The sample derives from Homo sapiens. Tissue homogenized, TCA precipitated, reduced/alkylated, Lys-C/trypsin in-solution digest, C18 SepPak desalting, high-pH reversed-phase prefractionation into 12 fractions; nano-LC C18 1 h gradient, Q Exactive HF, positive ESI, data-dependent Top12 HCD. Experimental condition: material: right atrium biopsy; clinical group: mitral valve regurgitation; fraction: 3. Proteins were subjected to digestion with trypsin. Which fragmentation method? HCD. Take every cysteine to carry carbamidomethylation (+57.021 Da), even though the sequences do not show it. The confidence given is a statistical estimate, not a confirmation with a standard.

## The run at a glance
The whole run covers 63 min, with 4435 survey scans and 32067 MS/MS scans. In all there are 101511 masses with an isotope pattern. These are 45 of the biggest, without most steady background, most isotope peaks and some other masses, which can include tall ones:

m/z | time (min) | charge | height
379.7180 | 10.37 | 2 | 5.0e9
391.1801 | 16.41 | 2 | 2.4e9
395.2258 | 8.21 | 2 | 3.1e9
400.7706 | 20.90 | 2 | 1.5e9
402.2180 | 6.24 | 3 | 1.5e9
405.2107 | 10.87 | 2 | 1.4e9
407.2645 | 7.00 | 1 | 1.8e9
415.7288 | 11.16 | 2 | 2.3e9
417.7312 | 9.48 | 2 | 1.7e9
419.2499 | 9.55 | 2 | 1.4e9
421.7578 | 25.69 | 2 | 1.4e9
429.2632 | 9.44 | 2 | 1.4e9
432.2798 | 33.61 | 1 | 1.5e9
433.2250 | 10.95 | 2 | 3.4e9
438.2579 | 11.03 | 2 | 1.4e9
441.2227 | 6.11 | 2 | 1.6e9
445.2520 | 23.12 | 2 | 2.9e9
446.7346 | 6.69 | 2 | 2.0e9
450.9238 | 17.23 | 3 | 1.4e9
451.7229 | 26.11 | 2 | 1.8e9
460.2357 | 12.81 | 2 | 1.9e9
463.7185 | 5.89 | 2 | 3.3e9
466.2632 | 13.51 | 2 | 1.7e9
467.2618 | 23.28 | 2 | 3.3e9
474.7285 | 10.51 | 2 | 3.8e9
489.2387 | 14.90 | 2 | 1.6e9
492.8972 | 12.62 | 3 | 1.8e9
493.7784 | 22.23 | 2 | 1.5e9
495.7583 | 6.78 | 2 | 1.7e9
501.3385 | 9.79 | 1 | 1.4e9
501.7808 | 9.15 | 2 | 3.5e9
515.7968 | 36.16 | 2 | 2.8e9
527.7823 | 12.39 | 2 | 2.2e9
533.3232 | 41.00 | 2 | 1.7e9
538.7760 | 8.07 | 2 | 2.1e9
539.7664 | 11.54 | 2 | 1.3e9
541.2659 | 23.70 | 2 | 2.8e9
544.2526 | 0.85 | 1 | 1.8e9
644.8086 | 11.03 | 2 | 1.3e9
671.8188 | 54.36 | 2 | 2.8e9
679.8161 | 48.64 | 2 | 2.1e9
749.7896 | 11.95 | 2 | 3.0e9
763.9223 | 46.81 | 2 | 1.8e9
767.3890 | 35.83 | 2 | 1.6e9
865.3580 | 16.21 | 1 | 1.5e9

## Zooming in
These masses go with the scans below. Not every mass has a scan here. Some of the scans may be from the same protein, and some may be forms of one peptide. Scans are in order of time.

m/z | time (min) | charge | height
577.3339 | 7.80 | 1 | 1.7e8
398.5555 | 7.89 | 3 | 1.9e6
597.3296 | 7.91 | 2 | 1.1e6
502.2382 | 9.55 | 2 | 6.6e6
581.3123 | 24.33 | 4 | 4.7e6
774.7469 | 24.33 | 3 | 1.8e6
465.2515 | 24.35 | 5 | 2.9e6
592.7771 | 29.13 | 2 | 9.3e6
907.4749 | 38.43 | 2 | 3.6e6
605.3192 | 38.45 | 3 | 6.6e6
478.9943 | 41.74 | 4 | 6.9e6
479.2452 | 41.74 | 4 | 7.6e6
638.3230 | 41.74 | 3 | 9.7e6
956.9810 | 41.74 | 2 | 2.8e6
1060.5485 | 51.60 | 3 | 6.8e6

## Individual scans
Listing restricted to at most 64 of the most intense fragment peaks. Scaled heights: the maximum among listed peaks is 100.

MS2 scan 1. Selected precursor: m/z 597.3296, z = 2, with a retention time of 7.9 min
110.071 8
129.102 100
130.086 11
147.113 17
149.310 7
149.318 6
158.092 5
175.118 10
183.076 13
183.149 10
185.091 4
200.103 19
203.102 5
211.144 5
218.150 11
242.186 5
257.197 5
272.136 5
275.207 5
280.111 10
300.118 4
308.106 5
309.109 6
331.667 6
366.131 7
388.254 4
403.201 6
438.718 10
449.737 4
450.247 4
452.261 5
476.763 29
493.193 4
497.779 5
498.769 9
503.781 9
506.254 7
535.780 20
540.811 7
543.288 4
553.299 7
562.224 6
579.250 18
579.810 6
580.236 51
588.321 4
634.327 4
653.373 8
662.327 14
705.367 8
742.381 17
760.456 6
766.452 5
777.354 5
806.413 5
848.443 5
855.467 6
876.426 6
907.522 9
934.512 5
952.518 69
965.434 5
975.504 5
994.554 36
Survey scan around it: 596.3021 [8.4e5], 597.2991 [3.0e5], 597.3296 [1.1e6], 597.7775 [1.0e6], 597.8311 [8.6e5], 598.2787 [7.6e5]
ID: AQSFEEVKKK [confident, 99%]
Source protein: Cardiomyopathy-associated protein 5 (CMYA5, Q8N3K9)
Peak identities:
110.071 8 ?
129.102 100 y1-H2O
130.086 11 y1-NH3
147.113 17 y1
149.310 7 ?
149.318 6 ?
158.092 5 ?
175.118 10 ?
183.076 13 b2-NH3
183.149 10 ?
185.091 4 ?
200.103 19 b2
203.102 5 ?
211.144 5 ?
218.150 11 ?
242.186 5 ?
257.197 5 y2-H2O
272.136 5 ?
275.207 5 y2
280.111 10 ?
300.118 4 ?
308.106 5 ?
309.109 6 ?
331.667 6 ?
366.131 7 ?
388.254 4 ?
403.201 6 ?
438.718 10 ?
449.737 4 ?
450.247 4 ?
452.261 5 ?
476.763 29 ?
493.193 4 ?
497.779 5 y8 2+
498.769 9 ?
503.781 9 ?
506.254 7 ?
535.780 20 ?
540.811 7 ?
543.288 4 ?
553.299 7 y9-NH3 2+
562.224 6 ?
579.250 18 ?
579.810 6 ?
580.236 51 ?
588.321 4 parent-H2O 2+
634.327 4 ?
653.373 8 ?
662.327 14 ?
705.367 8 ?
742.381 17 ?
760.456 6 y6
766.452 5 ?
777.354 5 ?
806.413 5 ?
848.443 5 ?
855.467 6 ?
876.426 6 ?
907.522 9 y7
934.512 5 ?
952.518 69 ?
965.434 5 ?
975.504 5 ?
994.554 36 y8

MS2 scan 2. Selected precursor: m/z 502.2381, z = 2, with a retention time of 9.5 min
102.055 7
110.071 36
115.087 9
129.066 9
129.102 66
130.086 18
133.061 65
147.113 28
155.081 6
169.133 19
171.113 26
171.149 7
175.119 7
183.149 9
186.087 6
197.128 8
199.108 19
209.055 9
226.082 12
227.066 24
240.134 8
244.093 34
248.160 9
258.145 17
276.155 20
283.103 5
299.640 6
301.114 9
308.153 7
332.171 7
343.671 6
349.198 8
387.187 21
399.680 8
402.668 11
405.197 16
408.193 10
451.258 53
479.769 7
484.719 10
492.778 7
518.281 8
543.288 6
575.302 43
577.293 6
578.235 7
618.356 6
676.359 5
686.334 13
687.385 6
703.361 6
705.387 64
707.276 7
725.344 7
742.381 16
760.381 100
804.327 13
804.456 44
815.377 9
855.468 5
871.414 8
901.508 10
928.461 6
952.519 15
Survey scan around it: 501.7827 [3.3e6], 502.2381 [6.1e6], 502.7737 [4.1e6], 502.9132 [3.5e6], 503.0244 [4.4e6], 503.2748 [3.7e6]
ID: DQGQGLEEK [confident, 99%]
Source protein: Cardiomyopathy-associated protein 5 (CMYA5, Q8N3K9)
Peak identities:
102.055 7 immonium E
110.071 36 ?
115.087 9 ?
129.066 9 ?
129.102 66 y1-H2O
130.086 18 y1-NH3
133.061 65 ?
147.113 28 y1
155.081 6 ?
169.133 19 ?
171.113 26 ?
171.149 7 ?
175.119 7 ?
183.149 9 ?
186.087 6 ?
197.128 8 ?
199.108 19 ?
209.055 9 ?
226.082 12 b2-H2O
227.066 24 b2-NH3
240.134 8 ?
244.093 34 b2
248.160 9 ?
258.145 17 y2-H2O
276.155 20 y2
283.103 5 b3-H2O
299.640 6 ?
301.114 9 b3
308.153 7 ?
332.171 7 ?
343.671 6 y6-NH3 2+
349.198 8 ?
387.187 21 y3-H2O
399.680 8 ?
402.668 11 ?
405.197 16 y3
408.193 10 ?
451.258 53 ?
479.769 7 ?
484.719 10 ?
492.778 7 ?
518.281 8 y4
543.288 6 ?
575.302 43 y5
577.293 6 ?
578.235 7 ?
618.356 6 ?
676.359 5 ?
686.334 13 y6-NH3
687.385 6 ?
703.361 6 y6
705.387 64 ?
707.276 7 ?
725.344 7 ?
742.381 16 ?
760.381 100 y7
804.327 13 ?
804.456 44 ?
815.377 9 ?
855.468 5 ?
871.414 8 y8-NH3
901.508 10 ?
928.461 6 ?
952.519 15 ?
Apparently also in the isolation window: TPVSDRVTK (2+), giving b2 199.11, y2 248.16, y5 618.36, y6 705.39, y7 804.46, y8 901.51

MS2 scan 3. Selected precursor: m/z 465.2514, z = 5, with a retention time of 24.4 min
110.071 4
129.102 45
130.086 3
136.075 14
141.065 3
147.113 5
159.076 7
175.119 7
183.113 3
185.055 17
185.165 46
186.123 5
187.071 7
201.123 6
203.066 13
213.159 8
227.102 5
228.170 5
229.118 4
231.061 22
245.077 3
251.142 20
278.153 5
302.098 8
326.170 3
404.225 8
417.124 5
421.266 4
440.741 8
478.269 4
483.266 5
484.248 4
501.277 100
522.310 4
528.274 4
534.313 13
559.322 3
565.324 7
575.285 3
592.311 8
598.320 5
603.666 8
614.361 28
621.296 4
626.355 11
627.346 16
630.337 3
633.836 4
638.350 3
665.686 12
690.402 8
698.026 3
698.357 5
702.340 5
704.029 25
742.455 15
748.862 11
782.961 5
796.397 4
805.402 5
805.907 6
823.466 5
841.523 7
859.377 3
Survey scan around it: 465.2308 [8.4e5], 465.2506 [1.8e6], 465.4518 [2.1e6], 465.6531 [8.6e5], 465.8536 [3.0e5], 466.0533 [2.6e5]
ID: VIDDADEGKKPSPEVKIPTQR [confident, 99%]
Source protein: Cardiomyopathy-associated protein 5 (CMYA5, Q8N3K9)
Peak identities:
110.071 4 ?
129.102 45 ?
130.086 3 ?
136.075 14 ?
141.065 3 ?
147.113 5 ?
159.076 7 internal DA-CO
175.119 7 y1
183.113 3 ?
185.055 17 ?
185.165 46 a2
186.123 5 internal GK
187.071 7 internal DA
201.123 6 internal ID-CO
203.066 13 internal DD-CO
213.159 8 b2
227.102 5 internal PE
228.170 5 internal VK
229.118 4 internal ID
231.061 22 internal DD
245.077 3 internal DE
251.142 20 y4 2+
278.153 5 ?
302.098 8 internal DDA
326.170 3 internal PEV
404.225 8 y3
417.124 5 internal DDAD
421.266 4 y7 2+
440.741 8 ?
478.269 4 ?
483.266 5 y4-H2O
484.248 4 y4-NH3
501.277 100 y4
522.310 4 y14 3+
528.274 4 ?
534.313 13 y9 2+
559.322 3 ?
565.324 7 y15 3+
575.285 3 ?
592.311 8 ?
598.320 5 ?
603.666 8 y16 3+
614.361 28 y5
621.296 4 ?
626.355 11 y11 2+
627.346 16 y17 3+
630.337 3 ?
633.836 4 ?
638.350 3 internal PSPEVK
665.686 12 y18 3+
690.402 8 y12 2+
698.026 3 ?
698.357 5 ?
702.340 5 ?
704.029 25 y19 3+
742.455 15 y6
748.862 11 ?
782.961 5 y14 2+
796.397 4 ?
805.402 5 ?
805.907 6 ?
823.466 5 ?
841.523 7 y7
859.377 3 ?

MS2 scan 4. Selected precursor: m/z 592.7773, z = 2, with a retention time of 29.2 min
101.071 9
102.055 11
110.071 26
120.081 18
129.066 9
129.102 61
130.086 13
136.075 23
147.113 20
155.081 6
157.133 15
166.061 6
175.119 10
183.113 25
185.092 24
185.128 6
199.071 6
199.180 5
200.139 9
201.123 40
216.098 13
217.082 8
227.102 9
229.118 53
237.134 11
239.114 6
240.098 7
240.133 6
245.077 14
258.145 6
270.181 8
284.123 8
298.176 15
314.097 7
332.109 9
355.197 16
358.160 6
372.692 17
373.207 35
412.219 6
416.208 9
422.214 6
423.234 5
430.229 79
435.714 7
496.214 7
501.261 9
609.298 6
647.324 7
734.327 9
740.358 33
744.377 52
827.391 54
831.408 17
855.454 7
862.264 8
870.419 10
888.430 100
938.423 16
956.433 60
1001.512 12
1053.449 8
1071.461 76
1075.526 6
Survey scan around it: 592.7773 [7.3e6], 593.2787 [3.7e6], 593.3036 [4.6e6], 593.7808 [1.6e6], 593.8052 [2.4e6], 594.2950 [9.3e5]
ID: LDESFYGPEK [confident, 99%]
Source protein: Cardiomyopathy-associated protein 5 (CMYA5, Q8N3K9)
Peak identities:
101.071 9 ?
102.055 11 immonium E
110.071 26 ?
120.081 18 immonium F
129.066 9 ?
129.102 61 y1-H2O
130.086 13 y1-NH3
136.075 23 immonium Y
147.113 20 y1
155.081 6 internal GP
157.133 15 ?
166.061 6 ?
175.119 10 ?
183.113 25 ?
185.092 24 ?
185.128 6 ?
199.071 6 internal ES-H2O
199.180 5 ?
200.139 9 ?
201.123 40 a2
216.098 13 ?
217.082 8 internal ES
227.102 9 internal PE
229.118 53 b2
237.134 11 ?
239.114 6 ?
240.098 7 ?
240.133 6 ?
245.077 14 internal DE
258.145 6 y2-H2O
270.181 8 ?
284.123 8 internal GPE
298.176 15 ?
314.097 7 internal DES-H2O
332.109 9 internal DES
355.197 16 y3-H2O
358.160 6 b3
372.692 17 ?
373.207 35 y3
412.219 6 y4-H2O
416.208 9 ?
422.214 6 ?
423.234 5 ?
430.229 79 y4
435.714 7 ?
496.214 7 ?
501.261 9 ?
609.298 6 ?
647.324 7 ?
734.327 9 ?
740.358 33 y6
744.377 52 ?
827.391 54 y7
831.408 17 ?
855.454 7 ?
862.264 8 ?
870.419 10 ?
888.430 100 ?
938.423 16 y8-H2O
956.433 60 y8
1001.512 12 ?
1053.449 8 y9-H2O
1071.461 76 y9
1075.526 6 ?

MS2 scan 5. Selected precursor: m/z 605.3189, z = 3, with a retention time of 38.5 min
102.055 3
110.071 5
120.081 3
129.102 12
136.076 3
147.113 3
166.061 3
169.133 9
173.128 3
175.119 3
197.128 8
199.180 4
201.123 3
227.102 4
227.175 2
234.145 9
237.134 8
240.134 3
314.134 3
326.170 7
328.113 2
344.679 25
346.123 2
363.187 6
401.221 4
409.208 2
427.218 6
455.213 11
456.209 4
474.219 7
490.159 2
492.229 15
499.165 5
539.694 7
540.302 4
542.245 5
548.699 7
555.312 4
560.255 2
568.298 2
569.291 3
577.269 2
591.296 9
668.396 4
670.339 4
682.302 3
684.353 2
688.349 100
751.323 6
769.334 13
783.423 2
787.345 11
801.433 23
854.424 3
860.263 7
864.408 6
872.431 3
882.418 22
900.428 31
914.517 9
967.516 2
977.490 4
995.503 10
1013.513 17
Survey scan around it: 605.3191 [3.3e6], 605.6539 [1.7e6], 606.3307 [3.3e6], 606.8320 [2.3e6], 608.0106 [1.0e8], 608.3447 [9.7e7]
ID: ESEKPESIILPVEESK [confident, 99%]
Source protein: Cardiomyopathy-associated protein 5 (CMYA5, Q8N3K9)
Peak identities:
102.055 3 a1
110.071 5 ?
120.081 3 ?
129.102 12 y1-H2O
136.076 3 ?
147.113 3 y1
166.061 3 ?
169.133 9 internal PV-CO
173.128 3 internal SI-CO
175.119 3 ?
197.128 8 internal PV
199.180 4 internal II-CO
201.123 3 internal SI
227.102 4 internal PE
227.175 2 internal II
234.145 9 y2
237.134 8 ?
240.134 3 ?
314.134 3 internal PES
326.170 7 internal PVE
328.113 2 b3-H2O
344.679 25 y6 2+
346.123 2 b3
363.187 6 y3
401.221 4 y7 2+
409.208 2 ?
427.218 6 internal PESI
455.213 11 internal PVEE
456.209 4 b4-H2O
474.219 7 b4
490.159 2 ?
492.229 15 y4
499.165 5 ?
539.694 7 ?
540.302 4 internal PESII
542.245 5 internal PVEES
548.699 7 ?
555.312 4 ?
560.255 2 ?
568.298 2 ?
569.291 3 ?
577.269 2 ?
591.296 9 y5
668.396 4 ?
670.339 4 y6-H2O
682.302 3 b6-H2O
684.353 2 ?
688.349 100 y6
751.323 6 ?
769.334 13 b7-H2O
783.423 2 y7-H2O
787.345 11 b7
801.433 23 y7
854.424 3 ?
860.263 7 ?
864.408 6 ?
872.431 3 a8
882.418 22 b8-H2O
900.428 31 b8
914.517 9 y8
967.516 2 ?
977.490 4 ?
995.503 10 b9-H2O
1013.513 17 b9

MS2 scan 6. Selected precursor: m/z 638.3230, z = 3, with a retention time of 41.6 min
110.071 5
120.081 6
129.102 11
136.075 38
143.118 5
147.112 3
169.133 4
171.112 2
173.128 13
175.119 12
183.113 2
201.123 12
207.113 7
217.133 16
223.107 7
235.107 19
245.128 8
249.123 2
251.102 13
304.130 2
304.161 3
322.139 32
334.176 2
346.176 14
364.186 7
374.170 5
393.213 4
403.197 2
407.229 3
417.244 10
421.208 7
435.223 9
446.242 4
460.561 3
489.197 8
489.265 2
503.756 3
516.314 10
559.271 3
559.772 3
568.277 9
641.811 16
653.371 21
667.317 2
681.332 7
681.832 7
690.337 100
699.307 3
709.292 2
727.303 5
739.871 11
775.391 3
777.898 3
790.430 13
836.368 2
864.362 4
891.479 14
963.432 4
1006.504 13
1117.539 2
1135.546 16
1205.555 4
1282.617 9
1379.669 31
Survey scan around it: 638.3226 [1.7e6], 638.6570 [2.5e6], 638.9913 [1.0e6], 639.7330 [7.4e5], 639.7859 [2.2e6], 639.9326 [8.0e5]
ID: ISYAVPFEDTHHVLER [confident, 99%]
Source protein: Cardiomyopathy-associated protein 5 (CMYA5, Q8N3K9)
Peak identities:
110.071 5 immonium H
120.081 6 immonium F
129.102 11 ?
136.075 38 immonium Y
143.118 5 internal AV-CO
147.112 3 ?
169.133 4 ?
171.112 2 internal AV
173.128 13 a2
175.119 12 y1
183.113 2 b2-H2O
201.123 12 b2
207.113 7 internal YA-CO
217.133 16 internal PF-CO
223.107 7 internal SY-CO
235.107 19 internal YA
245.128 8 internal PF
249.123 2 ?
251.102 13 internal SY
304.130 2 internal SYA-H2O
304.161 3 y2
322.139 32 internal SYA
334.176 2 internal YAV
346.176 14 b3-H2O
364.186 7 b3
374.170 5 internal PFE
393.213 4 ?
403.197 2 ?
407.229 3 a4
417.244 10 y3
421.208 7 internal SYAV
435.223 9 b4
446.242 4 y7 2+
460.561 3 ?
489.197 8 internal PFED
489.265 2 ?
503.756 3 y8 2+
516.314 10 y4
559.271 3 y9-H2O 2+
559.772 3 y9-H2O 2+ 13C
568.277 9 y9 2+
641.811 16 y10 2+
653.371 21 y5
667.317 2 ?
681.332 7 y11-H2O 2+
681.832 7 y11-H2O 2+ 13C
690.337 100 y11 2+
699.307 3 ?
709.292 2 ?
727.303 5 internal PFEDTH
739.871 11 y12 2+
775.391 3 y13 2+
777.898 3 ?
790.430 13 y6
836.368 2 ?
864.362 4 ?
891.479 14 y7
963.432 4 ?
1006.504 13 y8
1117.539 2 y9-H2O
1135.546 16 y9
1205.555 4 ?
1282.617 9 y10
1379.669 31 y11

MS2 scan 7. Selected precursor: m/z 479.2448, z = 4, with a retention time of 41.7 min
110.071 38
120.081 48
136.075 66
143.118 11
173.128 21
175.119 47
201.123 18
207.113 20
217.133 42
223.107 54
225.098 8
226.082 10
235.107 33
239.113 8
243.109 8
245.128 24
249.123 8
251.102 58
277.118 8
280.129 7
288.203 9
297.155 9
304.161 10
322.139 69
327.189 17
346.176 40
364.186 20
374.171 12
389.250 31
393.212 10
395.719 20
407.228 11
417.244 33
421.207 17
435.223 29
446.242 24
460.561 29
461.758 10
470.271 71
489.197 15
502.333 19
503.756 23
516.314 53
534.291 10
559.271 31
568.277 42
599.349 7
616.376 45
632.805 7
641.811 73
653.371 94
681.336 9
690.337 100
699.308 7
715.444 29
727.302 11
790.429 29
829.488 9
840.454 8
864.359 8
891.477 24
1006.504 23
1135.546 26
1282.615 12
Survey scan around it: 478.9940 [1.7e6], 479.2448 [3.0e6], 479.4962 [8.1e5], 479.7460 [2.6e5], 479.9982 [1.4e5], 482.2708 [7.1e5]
ID: ISYAVPFEDTHHVLER picked at isotope +1 [confident, 99%]
Source protein: Cardiomyopathy-associated protein 5 (CMYA5, Q8N3K9)
Peak identities:
110.071 38 immonium H
120.081 48 immonium F
136.075 66 immonium Y
143.118 11 ?
173.128 21 a2
175.119 47 y1
201.123 18 b2
207.113 20 internal YA-CO
217.133 42 internal PF-CO
223.107 54 internal SY-CO
225.098 8 ?
226.082 10 ?
235.107 33 internal YA
239.113 8 internal TH
243.109 8 ?
245.128 24 internal PF
249.123 8 internal FE-CO
251.102 58 internal SY
277.118 8 internal FE
280.129 7 ?
288.203 9 ?
297.155 9 ?
304.161 10 y2
322.139 69 internal SYA
327.189 17 y5 2+
346.176 40 b3-H2O
364.186 20 b3
374.171 12 internal PFE
389.250 31 ?
393.212 10 ?
395.719 20 y6 2+
407.228 11 a4
417.244 33 y3
421.207 17 internal SYAV
435.223 29 b4
446.242 24 y7 2+
460.561 29 y11 3+
461.758 10 ?
470.271 71 ?
489.197 15 internal PFED
502.333 19 ?
503.756 23 y8 2+
516.314 53 y4
534.291 10 b5
559.271 31 y9-H2O 2+
568.277 42 y9 2+
599.349 7 ?
616.376 45 ?
632.805 7 y10-H2O 2+
641.811 73 y10 2+
653.371 94 y5
681.336 9 y11-H2O 2+
690.337 100 y11 2+
699.308 7 ?
715.444 29 ?
727.302 11 internal PFEDTH
790.429 29 y6
829.488 9 ?
840.454 8 ?
864.359 8 ?
891.477 24 y7
1006.504 23 y8
1135.546 26 y9
1282.615 12 y10

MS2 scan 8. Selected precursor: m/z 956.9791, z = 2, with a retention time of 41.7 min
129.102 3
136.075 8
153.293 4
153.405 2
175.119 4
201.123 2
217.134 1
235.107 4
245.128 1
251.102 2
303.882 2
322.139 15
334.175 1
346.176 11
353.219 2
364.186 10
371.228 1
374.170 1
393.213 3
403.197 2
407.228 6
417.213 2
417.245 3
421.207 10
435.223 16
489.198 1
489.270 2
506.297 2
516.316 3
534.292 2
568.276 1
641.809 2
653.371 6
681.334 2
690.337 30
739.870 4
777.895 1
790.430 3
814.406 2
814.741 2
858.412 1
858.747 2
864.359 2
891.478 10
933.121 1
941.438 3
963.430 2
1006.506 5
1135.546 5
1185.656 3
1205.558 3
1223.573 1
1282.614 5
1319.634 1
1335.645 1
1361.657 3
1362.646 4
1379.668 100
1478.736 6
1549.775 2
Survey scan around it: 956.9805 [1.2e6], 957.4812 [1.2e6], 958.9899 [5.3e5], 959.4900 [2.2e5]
Same neutral mass as scan 6, at another charge and at about the same time. Recurring here: that scan's y8, y9, y9 2+, y10, y10 2+, y11, y11 2+ and y12 2+.
ID: ISYAVPFEDTHHVLER [confident, 99%]
Source protein: Cardiomyopathy-associated protein 5 (CMYA5, Q8N3K9)
Peak identities:
129.102 3 ?
136.075 8 immonium Y
153.293 4 ?
153.405 2 ?
175.119 4 y1
201.123 2 b2
217.134 1 internal PF-CO
235.107 4 internal YA
245.128 1 internal PF
251.102 2 internal SY
303.882 2 ?
322.139 15 internal SYA
334.175 1 internal YAV
346.176 11 b3-H2O
353.219 2 ?
364.186 10 b3
371.228 1 ?
374.170 1 internal PFE
393.213 3 ?
403.197 2 ?
407.228 6 a4
417.213 2 b4-H2O
417.245 3 y3
421.207 10 internal SYAV
435.223 16 b4
489.198 1 internal PFED
489.270 2 ?
506.297 2 a5
516.316 3 y4
534.292 2 b5
568.276 1 y9 2+
641.809 2 y10 2+
653.371 6 y5
681.334 2 y11-H2O 2+
690.337 30 y11 2+
739.870 4 y12 2+
777.895 1 ?
790.430 3 y6
814.406 2 ?
814.741 2 ?
858.412 1 ?
858.747 2 ?
864.359 2 ?
891.478 10 y7
933.121 1 ?
941.438 3 ?
963.430 2 ?
1006.506 5 y8
1135.546 5 y9
1185.656 3 ?
1205.558 3 ?
1223.573 1 ?
1282.614 5 y10
1319.634 1 ?
1335.645 1 ?
1361.657 3 y11-H2O
1362.646 4 y11-NH3
1379.668 100 y11
1478.736 6 y12
1549.775 2 y13

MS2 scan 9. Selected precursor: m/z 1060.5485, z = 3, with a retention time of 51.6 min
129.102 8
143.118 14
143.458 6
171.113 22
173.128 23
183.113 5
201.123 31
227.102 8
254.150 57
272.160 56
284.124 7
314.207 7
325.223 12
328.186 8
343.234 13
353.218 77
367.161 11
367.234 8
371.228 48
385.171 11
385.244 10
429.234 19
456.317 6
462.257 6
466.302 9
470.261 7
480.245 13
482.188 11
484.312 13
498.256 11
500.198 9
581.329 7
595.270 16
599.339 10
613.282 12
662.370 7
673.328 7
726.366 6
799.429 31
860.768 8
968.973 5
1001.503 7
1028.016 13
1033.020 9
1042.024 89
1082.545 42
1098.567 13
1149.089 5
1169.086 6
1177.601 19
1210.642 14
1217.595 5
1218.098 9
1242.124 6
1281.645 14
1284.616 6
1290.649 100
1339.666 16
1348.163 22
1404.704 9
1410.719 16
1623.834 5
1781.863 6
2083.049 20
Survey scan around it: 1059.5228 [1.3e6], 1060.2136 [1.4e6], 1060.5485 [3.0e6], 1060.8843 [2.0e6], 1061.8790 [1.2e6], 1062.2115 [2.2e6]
ID: AVTVIDPEGTIPTNFNVAEKPADHSLSEVK picked at isotope +1 [confident, 99%]
Source protein: Cardiomyopathy-associated protein 5 (CMYA5, Q8N3K9)
Peak identities:
129.102 8 y1-H2O
143.118 14 a2
143.458 6 ?
171.113 22 b2
173.128 23 internal VT-CO
183.113 5 internal VT-H2O
201.123 31 internal VT
227.102 8 internal PE
254.150 57 b3-H2O
272.160 56 b3
284.124 7 internal PEG
314.207 7 internal TVI
325.223 12 ?
328.186 8 internal VID
343.234 13 a4
353.218 77 b4-H2O
367.161 11 ?
367.234 8 ?
371.228 48 b4
385.171 11 internal PEGT
385.244 10 ?
429.234 19 internal TVID
456.317 6 a5
462.257 6 y4
466.302 9 b5-H2O
470.261 7 ?
480.245 13 ?
482.188 11 ?
484.312 13 b5
498.256 11 internal PEGTI
500.198 9 ?
581.329 7 b6-H2O
595.270 16 ?
599.339 10 b6
613.282 12 ?
662.370 7 y6
673.328 7 internal PTNFNV
726.366 6 ?
799.429 31 y7
860.768 8 ?
968.973 5 ?
1001.503 7 ?
1028.016 13 ?
1033.020 9 y19-H2O 2+
1042.024 89 y19 2+
1082.545 42 y10
1098.567 13 y20 2+
1149.089 5 y21 2+
1169.086 6 y22-NH3 2+
1177.601 19 y22 2+
1210.642 14 y11
1217.595 5 ?
1218.098 9 ?
1242.124 6 y23 2+
1281.645 14 y24-H2O 2+
1284.616 6 ?
1290.649 100 y24 2+
1339.666 16 ?
1348.163 22 y25 2+
1404.704 9 y26 2+
1410.719 16 y13
1623.834 5 y15
1781.863 6 ?
2083.049 20 y19

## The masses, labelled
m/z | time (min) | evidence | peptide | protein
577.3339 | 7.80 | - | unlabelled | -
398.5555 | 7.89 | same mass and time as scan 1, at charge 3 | AQSFEEVKKK | CMYA5
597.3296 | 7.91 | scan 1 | AQSFEEVKKK | CMYA5
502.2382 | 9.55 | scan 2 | DQGQGLEEK | CMYA5
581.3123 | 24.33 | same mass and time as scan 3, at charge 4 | VIDDADEGKKPSPEVKIPTQR | CMYA5
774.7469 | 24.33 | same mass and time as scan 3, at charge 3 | VIDDADEGKKPSPEVKIPTQR | CMYA5
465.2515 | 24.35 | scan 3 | VIDDADEGKKPSPEVKIPTQR | CMYA5
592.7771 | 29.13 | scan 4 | LDESFYGPEK | CMYA5
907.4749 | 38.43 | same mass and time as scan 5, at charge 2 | ESEKPESIILPVEESK | CMYA5
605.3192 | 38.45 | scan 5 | ESEKPESIILPVEESK | CMYA5
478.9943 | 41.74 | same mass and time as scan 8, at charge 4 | ISYAVPFEDTHHVLER | CMYA5
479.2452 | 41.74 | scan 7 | ISYAVPFEDTHHVLER picked at isotope +1 | CMYA5
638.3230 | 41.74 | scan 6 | ISYAVPFEDTHHVLER | CMYA5
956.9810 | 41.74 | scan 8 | ISYAVPFEDTHHVLER | CMYA5
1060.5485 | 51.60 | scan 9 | AVTVIDPEGTIPTNFNVAEKPADHSLSEVK picked at isotope +1 | CMYA5

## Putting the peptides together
- Scans 1, 2, 3, 4, 5, 6, 7, 8 and 9: 7 peptides of Cardiomyopathy-associated protein 5 (CMYA5, Q8N3K9). These scans cover residues 2112-2132, 2213-2242, 2403-2418, 3111-3120, 3257-3265, 3336-3351 and 3607-3616 of its 4069 residues.